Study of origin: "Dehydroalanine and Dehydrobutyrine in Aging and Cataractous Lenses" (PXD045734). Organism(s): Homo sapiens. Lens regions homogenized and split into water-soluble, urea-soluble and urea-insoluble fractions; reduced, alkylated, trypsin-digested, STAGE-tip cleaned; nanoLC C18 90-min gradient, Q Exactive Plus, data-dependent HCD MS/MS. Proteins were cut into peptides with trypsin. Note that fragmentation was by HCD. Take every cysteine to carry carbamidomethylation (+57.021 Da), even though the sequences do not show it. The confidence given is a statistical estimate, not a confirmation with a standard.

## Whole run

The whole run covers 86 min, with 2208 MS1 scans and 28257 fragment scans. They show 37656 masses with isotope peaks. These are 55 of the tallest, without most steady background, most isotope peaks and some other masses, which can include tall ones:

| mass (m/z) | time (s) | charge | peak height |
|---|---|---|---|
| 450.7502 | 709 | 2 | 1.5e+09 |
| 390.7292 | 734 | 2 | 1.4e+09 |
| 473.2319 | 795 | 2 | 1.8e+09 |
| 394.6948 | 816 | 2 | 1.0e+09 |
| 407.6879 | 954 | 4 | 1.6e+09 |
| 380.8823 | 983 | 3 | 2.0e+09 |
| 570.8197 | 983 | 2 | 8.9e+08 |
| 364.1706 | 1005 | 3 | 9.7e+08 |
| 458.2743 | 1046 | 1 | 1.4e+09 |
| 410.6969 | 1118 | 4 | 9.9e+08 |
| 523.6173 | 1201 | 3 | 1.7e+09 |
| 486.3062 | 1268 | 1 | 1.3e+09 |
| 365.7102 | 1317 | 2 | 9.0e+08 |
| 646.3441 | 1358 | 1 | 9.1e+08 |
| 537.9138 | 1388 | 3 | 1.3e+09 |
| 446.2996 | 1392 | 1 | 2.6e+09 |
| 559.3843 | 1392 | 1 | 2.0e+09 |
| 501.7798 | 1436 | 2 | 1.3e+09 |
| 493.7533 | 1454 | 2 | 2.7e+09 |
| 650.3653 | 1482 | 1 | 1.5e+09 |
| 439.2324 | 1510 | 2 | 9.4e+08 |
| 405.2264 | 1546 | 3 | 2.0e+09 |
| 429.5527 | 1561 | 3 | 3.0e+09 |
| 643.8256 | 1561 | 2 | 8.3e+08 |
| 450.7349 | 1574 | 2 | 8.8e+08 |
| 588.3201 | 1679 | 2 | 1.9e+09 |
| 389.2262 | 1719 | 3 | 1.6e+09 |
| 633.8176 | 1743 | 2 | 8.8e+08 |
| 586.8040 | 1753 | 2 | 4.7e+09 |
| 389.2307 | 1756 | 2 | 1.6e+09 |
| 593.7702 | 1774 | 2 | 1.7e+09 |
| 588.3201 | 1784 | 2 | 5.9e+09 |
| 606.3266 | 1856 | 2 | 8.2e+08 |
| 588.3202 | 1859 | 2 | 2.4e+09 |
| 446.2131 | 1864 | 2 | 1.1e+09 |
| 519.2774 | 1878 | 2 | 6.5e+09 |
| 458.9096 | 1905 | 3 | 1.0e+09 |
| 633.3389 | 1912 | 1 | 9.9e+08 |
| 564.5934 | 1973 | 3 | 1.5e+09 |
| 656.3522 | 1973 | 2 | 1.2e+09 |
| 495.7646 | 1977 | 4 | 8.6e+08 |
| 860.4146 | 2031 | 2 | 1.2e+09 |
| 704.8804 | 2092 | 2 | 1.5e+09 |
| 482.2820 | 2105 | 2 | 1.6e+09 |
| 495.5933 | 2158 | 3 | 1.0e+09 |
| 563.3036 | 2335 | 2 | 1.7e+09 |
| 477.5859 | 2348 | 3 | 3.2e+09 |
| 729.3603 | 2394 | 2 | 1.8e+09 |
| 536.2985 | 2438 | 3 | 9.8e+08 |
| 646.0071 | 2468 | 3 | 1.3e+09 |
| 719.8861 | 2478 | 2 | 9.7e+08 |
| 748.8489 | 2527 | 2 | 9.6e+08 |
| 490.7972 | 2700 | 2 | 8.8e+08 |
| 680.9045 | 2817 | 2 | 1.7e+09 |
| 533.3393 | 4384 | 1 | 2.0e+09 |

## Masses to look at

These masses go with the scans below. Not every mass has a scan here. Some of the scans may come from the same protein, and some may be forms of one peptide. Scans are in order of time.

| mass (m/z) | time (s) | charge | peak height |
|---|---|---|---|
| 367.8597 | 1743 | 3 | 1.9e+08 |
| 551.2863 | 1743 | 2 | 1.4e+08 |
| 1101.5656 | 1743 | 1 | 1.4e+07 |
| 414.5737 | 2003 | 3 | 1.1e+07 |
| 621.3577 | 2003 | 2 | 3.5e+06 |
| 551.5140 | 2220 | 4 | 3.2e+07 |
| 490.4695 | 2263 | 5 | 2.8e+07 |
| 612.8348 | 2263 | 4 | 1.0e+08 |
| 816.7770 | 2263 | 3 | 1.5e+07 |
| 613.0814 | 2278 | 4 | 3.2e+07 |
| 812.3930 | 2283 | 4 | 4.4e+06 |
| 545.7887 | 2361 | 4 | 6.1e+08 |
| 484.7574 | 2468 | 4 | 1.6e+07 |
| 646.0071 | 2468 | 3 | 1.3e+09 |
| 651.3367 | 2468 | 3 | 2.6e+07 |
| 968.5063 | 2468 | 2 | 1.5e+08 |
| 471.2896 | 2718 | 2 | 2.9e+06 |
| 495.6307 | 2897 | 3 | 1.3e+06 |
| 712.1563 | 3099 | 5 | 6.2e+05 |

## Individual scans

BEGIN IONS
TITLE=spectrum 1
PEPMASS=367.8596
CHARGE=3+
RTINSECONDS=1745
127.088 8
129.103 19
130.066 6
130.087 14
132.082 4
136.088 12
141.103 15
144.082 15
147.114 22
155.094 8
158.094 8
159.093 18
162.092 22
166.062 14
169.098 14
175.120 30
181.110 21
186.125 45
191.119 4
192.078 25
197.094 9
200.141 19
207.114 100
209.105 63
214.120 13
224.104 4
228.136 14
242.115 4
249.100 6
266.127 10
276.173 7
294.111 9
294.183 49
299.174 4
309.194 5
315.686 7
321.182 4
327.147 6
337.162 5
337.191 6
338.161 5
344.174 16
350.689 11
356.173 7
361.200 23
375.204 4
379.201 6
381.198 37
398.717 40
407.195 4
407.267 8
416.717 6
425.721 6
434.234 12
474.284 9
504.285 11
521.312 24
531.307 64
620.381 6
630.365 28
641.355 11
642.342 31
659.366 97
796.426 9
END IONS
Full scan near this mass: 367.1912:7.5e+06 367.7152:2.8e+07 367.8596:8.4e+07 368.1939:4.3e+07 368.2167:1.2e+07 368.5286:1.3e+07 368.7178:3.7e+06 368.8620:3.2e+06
Fragment assignments: y1-NH3 158.094; immonium W 159.093; y1 175.120; int. AH-CO 181.110; a2 207.114; int. AH 209.105; int. HQ 266.127; int. QGL 299.174; int. AHQ 337.162; y2-NH3 344.174; int. FAH 356.173; y2 361.200; y6^2 398.717; y7-NH3^2 425.721; y7^2 434.234; y3 474.284; y4 531.307; y5-NH3 642.342; y5 659.366; y6 796.426
Hits:
#1 SFAHQGLWR, probability 0.99
Protein: Lens fiber membrane intrinsic protein (LIM2, P55344)

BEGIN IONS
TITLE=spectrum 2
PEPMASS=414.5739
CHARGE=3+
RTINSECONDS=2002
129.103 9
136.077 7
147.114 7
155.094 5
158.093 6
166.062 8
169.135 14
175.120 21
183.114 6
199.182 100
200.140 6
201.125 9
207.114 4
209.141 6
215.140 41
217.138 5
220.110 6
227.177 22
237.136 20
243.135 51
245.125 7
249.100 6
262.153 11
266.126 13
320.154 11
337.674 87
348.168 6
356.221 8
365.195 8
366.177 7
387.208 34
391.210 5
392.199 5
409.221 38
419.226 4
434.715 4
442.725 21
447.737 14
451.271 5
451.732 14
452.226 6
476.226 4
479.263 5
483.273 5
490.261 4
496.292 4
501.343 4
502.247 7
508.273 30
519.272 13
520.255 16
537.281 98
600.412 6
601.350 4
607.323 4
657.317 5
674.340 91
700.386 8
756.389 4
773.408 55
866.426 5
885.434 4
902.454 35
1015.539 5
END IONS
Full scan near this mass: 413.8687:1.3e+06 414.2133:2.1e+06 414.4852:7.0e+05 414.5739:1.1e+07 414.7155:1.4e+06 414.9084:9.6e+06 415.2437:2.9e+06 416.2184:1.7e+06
Fragment assignments: y1-NH3 158.093; y1 175.120; a2 199.182; int. VH-CO 209.141; int. LE-CO 215.140; b2 227.177; int. VH 237.136; int. LE 243.135; y2-NH3 245.125; y2 262.153; int. HQ 266.126; y5^2 337.674; int. EVH-H2O 348.168; int. ILE 356.221; int. VHQ 365.195; int. EVH 366.177; y6^2 387.208; y3-H2O 391.210; y3-NH3 392.199; y3 409.221; y7-H2O^2 442.725; y7^2 451.732; int. LEVH 479.263; y8^2 508.273; y4-H2O 519.272; y4-NH3 520.255; y4 537.281; y5-NH3 657.317; y5 674.340; y6-NH3 756.389; y6 773.408; y7-NH3 885.434; y7 902.454; y8 1015.539
Hits:
#1 LILEVHQFSR, probability 0.99
Protein: Spectrin beta chain, non-erythrocytic 1 (SPTBN1, Q01082)

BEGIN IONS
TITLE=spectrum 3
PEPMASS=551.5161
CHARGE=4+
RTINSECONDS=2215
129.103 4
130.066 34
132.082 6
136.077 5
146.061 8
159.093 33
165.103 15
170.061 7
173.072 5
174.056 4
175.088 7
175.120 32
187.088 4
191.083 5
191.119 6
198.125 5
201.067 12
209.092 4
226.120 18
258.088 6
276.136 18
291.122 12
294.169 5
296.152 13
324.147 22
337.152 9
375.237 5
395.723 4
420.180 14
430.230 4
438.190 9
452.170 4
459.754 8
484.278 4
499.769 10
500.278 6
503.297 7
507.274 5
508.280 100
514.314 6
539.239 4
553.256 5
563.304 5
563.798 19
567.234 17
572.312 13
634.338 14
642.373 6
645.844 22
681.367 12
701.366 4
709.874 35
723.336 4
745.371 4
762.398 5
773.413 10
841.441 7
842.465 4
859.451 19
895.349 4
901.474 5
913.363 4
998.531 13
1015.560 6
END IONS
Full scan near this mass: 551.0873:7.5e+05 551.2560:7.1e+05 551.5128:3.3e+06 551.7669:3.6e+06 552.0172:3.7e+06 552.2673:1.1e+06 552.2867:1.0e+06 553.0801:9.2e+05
Fragment assignments: no ion series assigned
Hits: unknown

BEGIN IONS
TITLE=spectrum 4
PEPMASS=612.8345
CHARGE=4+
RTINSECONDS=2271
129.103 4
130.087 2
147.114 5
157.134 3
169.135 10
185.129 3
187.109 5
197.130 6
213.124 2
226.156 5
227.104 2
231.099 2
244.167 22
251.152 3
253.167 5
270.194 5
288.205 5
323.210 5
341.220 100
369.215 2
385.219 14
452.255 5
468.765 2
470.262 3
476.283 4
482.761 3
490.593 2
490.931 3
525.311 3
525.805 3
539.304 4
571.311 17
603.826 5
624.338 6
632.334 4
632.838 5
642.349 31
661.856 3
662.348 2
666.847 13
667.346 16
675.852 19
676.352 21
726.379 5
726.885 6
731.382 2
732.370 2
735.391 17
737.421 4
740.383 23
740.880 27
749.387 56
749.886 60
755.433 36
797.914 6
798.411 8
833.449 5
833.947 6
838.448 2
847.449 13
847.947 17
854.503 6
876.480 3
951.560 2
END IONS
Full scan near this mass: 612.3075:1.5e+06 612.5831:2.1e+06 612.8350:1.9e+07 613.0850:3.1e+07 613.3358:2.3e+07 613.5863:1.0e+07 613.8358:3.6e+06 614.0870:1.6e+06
Fragment assignments: y1-H2O 129.103; y1-NH3 130.087; y1 147.114; int. LA-CO 157.134; int. PV-CO 169.135; int. LA 185.129; int. PV 197.130; y2-H2O 226.156; int. EP 227.104; int. TE 231.099; y2 244.167; int. HL 251.152; b2-NH3 253.167; b2 270.194; y3-H2O 323.210; y3 341.220; y7-H2O^2 369.215; b3 385.219; y4-H2O 452.255; y4 470.262; y9^2 476.283; b7^2 482.761; b8^2 539.304; y5 571.311; b9^2 603.826; b10^2 632.334; b10^2+i 632.838; y6 642.349; b11-H2O^2 666.847; b11-NH3^2 667.346; b11^2 675.852; b11^2+i 676.352; y7-H2O 737.421; b12-H2O^2 740.383; b12-NH3^2 740.880; b12^2 749.387; b12^2+i 749.886; y7 755.433; b13^2 797.914; b13^2+i 798.411; b14-H2O^2 838.448; b14^2 847.449; b14^2+i 847.947; y8 854.503; y9 951.560
Hits:
#1 LRDKQWHLEGSFPVLATEPPK, probability 0.99
Protein: Beta-crystallin B1 (CRYBB1, P53674)

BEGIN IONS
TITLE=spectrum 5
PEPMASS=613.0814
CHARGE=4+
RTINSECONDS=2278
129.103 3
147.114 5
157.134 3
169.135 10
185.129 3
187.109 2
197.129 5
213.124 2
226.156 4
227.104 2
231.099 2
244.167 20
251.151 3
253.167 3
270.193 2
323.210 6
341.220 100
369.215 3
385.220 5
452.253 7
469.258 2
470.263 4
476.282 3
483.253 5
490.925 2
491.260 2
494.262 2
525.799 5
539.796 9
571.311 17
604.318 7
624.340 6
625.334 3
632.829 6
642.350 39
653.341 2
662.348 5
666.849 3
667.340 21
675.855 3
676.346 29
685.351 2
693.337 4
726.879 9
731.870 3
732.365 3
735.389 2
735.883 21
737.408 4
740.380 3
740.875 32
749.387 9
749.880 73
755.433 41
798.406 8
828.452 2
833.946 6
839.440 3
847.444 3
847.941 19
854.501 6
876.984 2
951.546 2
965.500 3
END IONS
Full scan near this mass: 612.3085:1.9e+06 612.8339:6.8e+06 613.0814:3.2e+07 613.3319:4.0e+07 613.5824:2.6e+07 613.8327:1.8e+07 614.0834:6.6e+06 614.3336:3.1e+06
Relative to scan 4, the neutral mass is about 0.99 Da heavier. Recurring here: that scan's y1, y2, y3, y4, y5, y7, y8 and y9^2. Shifted by that mass, divided by the ion's charge: that scan's b7^2 to 483.253, b8^2 to 539.796, b9^2 to 604.318, b10^2 to 632.829, b11^2 to 676.346.
Fragment assignments: y1-H2O 129.103; y1 147.114; int. LA-CO 157.134; int. PV-CO 169.135; int. LA 185.129; int. PV 197.129; y2-H2O 226.156; int. EP 227.104; int. TE 231.099; y2 244.167; int. HL 251.151; b2-NH3 253.167; b2 270.193; y3-H2O 323.210; y3 341.220; y7-H2O^2 369.215; b3 385.220; y4-H2O 452.253; y4 470.263; y9^2 476.282; b7^2 483.253; b8^2 539.796; y5 571.311; b9^2 604.318; b5-NH3 625.334; b10^2 632.829; b11-H2O^2 667.340; b11^2 676.346; b12-H2O^2 740.875; b12^2 749.880; y7 755.433; b13^2 798.406; b14^2 847.941; y8 854.501; b7 965.500
Hits:
#1 LRDKQ(+0.98)WHLEGSFPVLATEPPK, probability 0.95
Protein: Beta-crystallin B1 (CRYBB1, P53674)

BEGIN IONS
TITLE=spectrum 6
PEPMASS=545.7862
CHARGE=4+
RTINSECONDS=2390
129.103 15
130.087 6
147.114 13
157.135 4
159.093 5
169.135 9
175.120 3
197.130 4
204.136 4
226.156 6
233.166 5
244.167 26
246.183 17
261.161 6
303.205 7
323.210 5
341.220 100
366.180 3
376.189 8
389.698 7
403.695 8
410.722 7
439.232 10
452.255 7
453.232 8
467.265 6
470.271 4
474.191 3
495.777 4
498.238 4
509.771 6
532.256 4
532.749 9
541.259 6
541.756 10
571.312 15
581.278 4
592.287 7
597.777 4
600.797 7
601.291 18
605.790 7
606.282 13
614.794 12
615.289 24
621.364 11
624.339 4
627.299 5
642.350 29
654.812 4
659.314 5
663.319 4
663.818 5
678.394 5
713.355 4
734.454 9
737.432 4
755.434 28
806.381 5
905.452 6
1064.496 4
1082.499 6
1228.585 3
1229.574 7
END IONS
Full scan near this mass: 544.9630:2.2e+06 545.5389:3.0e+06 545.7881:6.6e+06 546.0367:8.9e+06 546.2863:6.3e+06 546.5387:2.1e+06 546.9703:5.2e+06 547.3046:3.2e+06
Compared with scan 5, the neutral mass is about 269.18 Da lighter. Shared peaks include that scan's y1, y2, y3, y4, y5 and y7. Moved by the same mass, divided by the ion's charge: that scan's b10^2 to 498.238 (b8^2 here), b11^2 to 541.756 (b9^2 here), b12^2 to 615.289 (b10^2 here), b13^2 to 663.818 (b11^2 here), b14^2 to 713.355 (b12^2 here).
Fragment assignments: y1-H2O 129.103; y1-NH3 130.087; y1 147.114; immonium W 159.093; int. PV-CO 169.135; int. PV 197.130; y2-H2O 226.156; y2 244.167; y3-H2O 323.210; y3 341.220; y4-H2O 452.255; y4-NH3 453.232; y4 470.271; b8^2 498.238; b9-H2O^2 532.749; b9^2 541.756; y5 571.312; b10-H2O^2 606.282; b10^2 615.289; y6-H2O 624.339; y6 642.350; b11-H2O^2 654.812; b11^2 663.818; b12^2 713.355; y7-H2O 737.432; y7 755.434; b9-H2O 1064.496; b9 1082.499; b10 1229.574
Hits:
#1 DKQ(+0.98)WHLEGSFPVLATEPPK, probability 0.85
Protein: Beta-crystallin B1 (CRYBB1, P53674)

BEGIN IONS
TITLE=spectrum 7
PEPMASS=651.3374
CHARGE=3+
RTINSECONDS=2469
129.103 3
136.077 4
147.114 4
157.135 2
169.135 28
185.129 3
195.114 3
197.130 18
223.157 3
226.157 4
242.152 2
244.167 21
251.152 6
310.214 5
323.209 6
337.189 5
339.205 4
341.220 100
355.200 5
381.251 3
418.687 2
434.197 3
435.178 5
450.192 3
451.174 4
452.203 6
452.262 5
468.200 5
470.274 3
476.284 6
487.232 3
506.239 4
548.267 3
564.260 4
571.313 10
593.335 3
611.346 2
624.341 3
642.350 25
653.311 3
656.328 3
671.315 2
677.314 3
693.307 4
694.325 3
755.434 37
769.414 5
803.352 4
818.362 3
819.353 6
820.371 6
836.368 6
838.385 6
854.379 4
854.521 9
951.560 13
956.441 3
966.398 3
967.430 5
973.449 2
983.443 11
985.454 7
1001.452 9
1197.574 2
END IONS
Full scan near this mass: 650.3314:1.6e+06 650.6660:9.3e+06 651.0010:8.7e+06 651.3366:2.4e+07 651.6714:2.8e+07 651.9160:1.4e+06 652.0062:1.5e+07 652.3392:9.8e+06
Fragment assignments: y1-H2O 129.103; y1 147.114; int. LA-CO 157.135; int. PV-CO 169.135; int. LA 185.129; int. PP 195.114; int. PV 197.130; y2-H2O 226.157; y2 244.167; int. PVL 310.214; y3-H2O 323.209; y3 341.220; int. PVLA 381.251; b7-H2O^2 418.687; b3-H2O 450.192; b3-NH3 451.174; b3 468.200; y9^2 476.284; b4-NH3 564.260; y5 571.313; y11^2 593.335; int. PVLATE 611.346; y6-H2O 624.341; y6 642.350; b5-NH3 693.307; y7 755.434; b7-H2O 836.368; b7 854.379; y9 951.560; b8-H2O 983.443; b8 1001.452; b10 1197.574
Hits:
#1 QWH(+15.99)LEGSFPVLATEPPK, probability 0.35
#2 QW(+15.99)HLEGSFPVLATEPPK, probability 0.35
Protein: Beta-crystallin B1 (CRYBB1, P53674), if the peptide is right

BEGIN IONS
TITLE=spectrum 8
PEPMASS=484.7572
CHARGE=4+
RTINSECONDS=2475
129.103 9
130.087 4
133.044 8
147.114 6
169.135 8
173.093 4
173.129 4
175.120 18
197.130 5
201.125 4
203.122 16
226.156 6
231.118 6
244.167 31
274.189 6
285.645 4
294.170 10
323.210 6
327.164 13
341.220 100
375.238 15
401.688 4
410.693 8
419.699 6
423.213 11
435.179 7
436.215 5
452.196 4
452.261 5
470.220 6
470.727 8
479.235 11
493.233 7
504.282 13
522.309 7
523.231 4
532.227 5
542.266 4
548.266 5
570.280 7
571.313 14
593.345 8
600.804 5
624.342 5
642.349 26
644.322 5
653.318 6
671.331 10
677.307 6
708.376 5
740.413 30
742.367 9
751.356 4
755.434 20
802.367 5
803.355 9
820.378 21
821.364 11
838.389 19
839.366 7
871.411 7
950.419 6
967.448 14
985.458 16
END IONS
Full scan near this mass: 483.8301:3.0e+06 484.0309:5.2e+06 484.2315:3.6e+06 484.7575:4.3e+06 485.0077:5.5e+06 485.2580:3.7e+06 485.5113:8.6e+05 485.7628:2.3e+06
Relative to scan 4, this peptide measures about 512.31 Da lighter. The peaks in common include that scan's y1, y2, y3, y5, y6 and y7. Moved by the same mass, divided by the ion's charge: that scan's b11^2 to 419.699 (b7^2 here), b12^2 to 493.233 (b8^2 here).
Fragment assignments: y1-H2O 129.103; y1-NH3 130.087; y1 147.114; int. PV-CO 169.135; int. AT 173.093; int. PV 197.130; y2-H2O 226.156; y2 244.167; y3-H2O 323.210; y3 341.220; b7-H2O^2 410.693; b7^2 419.699; b3-NH3 435.179; b8^2 493.233; b4-NH3 548.266; y5 571.313; y6-H2O 624.342; y6 642.349; b5-NH3 677.307; b6 751.356; y7 755.434; b7-H2O 820.378; b7-NH3 821.364; b7 838.389; b8-H2O 967.448; b8 985.458
Hits:
#1 QWHLEGSFPVLATEPPK, probability 0.99
Protein: Beta-crystallin B1 (CRYBB1, P53674)

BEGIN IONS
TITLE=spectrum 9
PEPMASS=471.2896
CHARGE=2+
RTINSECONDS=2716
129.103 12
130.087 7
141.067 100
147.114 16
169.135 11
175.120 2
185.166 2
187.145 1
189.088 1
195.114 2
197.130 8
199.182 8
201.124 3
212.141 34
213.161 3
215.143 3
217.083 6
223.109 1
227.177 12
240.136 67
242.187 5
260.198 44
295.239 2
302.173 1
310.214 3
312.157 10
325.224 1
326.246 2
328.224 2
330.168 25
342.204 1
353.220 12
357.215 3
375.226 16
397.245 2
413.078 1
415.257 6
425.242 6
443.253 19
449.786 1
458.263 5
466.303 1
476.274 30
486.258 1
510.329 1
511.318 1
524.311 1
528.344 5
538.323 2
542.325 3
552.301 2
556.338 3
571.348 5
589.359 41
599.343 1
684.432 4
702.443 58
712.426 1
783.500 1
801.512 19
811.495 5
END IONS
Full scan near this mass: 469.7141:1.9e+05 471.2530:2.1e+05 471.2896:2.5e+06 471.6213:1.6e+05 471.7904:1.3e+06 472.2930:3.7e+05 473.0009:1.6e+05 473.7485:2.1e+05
Fragment assignments: y1-H2O 129.103; y1-NH3 130.087; y1 147.114; int. IS 201.124; a3 212.141; b3 240.136; y2-H2O 242.187; y2 260.198; int. SIE-H2O 312.157; a4 325.224; int. SIE 330.168; b4 353.220; int. ISIE 443.253; y5-H2O 571.348; y5 589.359; y6-H2O 684.432; y6 702.443
Hits:
#1 PAAISIEIK, probability 0.40

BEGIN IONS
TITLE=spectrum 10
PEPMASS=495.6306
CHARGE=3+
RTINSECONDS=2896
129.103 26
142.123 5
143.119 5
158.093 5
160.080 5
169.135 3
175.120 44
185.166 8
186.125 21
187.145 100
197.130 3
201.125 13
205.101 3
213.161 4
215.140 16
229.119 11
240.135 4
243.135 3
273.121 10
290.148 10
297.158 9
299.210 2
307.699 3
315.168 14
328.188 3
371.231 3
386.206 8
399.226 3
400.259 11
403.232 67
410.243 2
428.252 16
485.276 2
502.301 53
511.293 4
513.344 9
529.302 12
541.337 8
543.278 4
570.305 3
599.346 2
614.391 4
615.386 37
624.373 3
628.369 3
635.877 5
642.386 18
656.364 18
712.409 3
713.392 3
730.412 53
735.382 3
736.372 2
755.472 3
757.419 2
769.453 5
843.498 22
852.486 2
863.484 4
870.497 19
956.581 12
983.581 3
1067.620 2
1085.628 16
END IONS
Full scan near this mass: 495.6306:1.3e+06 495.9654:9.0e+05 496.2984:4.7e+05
Fragment assignments: y1-NH3 158.093; y1 175.120; int. LV-CO 185.166; int. GK 186.125; a2 187.145; b2-H2O 197.130; int. ID-CO 201.125; int. LV 213.161; b2 215.140; int. ID 229.119; int. EI 243.135; y2-NH3 273.121; y2 290.148; int. GKE-H2O 297.158; int. IGK 299.210; int. GKE 315.168; int. DLV 328.188; int. KEI 371.231; y3-NH3 386.206; b4 400.259; y3 403.232; int. IGKE 428.252; y4-NH3 485.276; y4 502.301; b5-H2O 511.293; b5 529.302; a6 614.391; y5 615.386; b6-H2O 624.373; y11^2 635.877; b6 642.386; y6-H2O 712.409; y6-NH3 713.392; y6 730.412; b7 755.472; y7 843.498; b8-H2O 852.486; b8 870.497; y8 956.581; b9 983.581; y9-H2O 1067.620; y9 1085.628
Hits:
#1 TIGKEIIDLVLDR, probability 0.99
Protein: Tubulin alpha-1A chain (TUBA1A, Q71U36) (or a close relative)

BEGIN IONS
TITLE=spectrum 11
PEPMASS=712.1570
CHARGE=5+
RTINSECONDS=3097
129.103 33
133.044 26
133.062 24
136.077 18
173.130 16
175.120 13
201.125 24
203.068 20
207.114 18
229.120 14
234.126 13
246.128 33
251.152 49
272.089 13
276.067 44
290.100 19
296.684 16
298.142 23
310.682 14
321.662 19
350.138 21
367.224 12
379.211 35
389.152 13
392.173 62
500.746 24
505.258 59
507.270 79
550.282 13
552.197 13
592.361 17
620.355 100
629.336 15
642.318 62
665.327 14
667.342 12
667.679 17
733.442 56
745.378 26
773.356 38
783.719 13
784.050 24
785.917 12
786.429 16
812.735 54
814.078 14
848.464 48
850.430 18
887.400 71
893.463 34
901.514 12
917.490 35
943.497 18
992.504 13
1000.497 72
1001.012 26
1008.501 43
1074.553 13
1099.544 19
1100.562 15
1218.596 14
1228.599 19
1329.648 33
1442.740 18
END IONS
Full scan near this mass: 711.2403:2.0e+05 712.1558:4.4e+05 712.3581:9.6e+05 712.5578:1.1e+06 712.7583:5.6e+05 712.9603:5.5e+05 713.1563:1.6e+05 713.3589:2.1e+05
Fragment assignments: immonium C(cam) 133.044; int. LS-CO 173.130; y1 175.120; int. LS 201.125; int. SD 203.068; int. LD 229.120; b2 251.152; int. SDS-H2O 272.089; int. DC 276.067; int. SDS 290.100; b5^2 310.682; y5^2 321.662; int. DSF 350.138; b6^2 367.224; b3 379.211; int. LDC 389.152; y3 392.173; y8^2 500.746; y4 505.258; b4 507.270; y9^2 550.282; a5 592.361; b5 620.355; y5 642.318; y11^2 665.327; y17^3 667.342; y17^3+i 667.679; b6 733.442; y19^3 745.378; y6 773.356; y20^3 783.719; y20^3+i 784.050; y13^2 785.917; y21^3 812.735; b7 848.464; y22^3 850.430; y7 887.400; y15^2 893.463; y8 1000.497; b8 1008.501; y9 1099.544; y21^2 1218.596; y10 1228.599; y11 1329.648; y12 1442.740
Hits:
#1 LHQQLLDCLSDSFDVTNKLTEVLNMHLGCR, probability 0.99
Protein: Single-pass membrane and coiled-coil domain-containing protein 3 (SMCO3, A2RU48)

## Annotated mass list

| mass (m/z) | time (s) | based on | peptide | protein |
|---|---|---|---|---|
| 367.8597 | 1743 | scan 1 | SFAHQGLWR | LIM2 |
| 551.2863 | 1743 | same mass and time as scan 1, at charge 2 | SFAHQGLWR | LIM2 |
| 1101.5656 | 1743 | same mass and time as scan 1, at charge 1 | SFAHQGLWR | LIM2 |
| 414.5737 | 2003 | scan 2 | LILEVHQFSR | SPTBN1 |
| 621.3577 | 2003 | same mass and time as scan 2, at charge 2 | LILEVHQFSR | SPTBN1 |
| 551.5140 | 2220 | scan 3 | unknown | - |
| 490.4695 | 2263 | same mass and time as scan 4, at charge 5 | LRDKQWHLEGSFPVLATEPPK | CRYBB1 |
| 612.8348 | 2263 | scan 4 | LRDKQWHLEGSFPVLATEPPK | CRYBB1 |
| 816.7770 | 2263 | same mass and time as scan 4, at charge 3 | LRDKQWHLEGSFPVLATEPPK | CRYBB1 |
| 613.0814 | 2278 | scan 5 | LRDKQ(+0.98)WHLEGSFPVLATEPPK | CRYBB1 |
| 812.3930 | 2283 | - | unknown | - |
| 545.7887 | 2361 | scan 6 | DKQ(+0.98)WHLEGSFPVLATEPPK | CRYBB1 |
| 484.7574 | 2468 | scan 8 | QWHLEGSFPVLATEPPK | CRYBB1 |
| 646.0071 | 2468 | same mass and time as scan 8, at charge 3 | QWHLEGSFPVLATEPPK | CRYBB1 |
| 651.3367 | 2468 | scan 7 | QWH(+15.99)LEGSFPVLATEPPK (only a guess) | CRYBB1, if the peptide is right |
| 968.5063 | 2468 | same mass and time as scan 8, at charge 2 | QWHLEGSFPVLATEPPK | CRYBB1 |
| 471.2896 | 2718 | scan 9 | PAAISIEIK (only a guess) | - |
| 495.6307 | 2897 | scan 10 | TIGKEIIDLVLDR | TUBA1A (or a close relative) |
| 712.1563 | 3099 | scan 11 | LHQQLLDCLSDSFDVTNKLTEVLNMHLGCR | SMCO3 |

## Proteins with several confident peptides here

- Scans 4, 5, 6 and 8: 3 peptides of Beta-crystallin B1 (CRYBB1, P53674). These scans cover residues 232-252 of its 252 residues. Scan 7 may belong here too.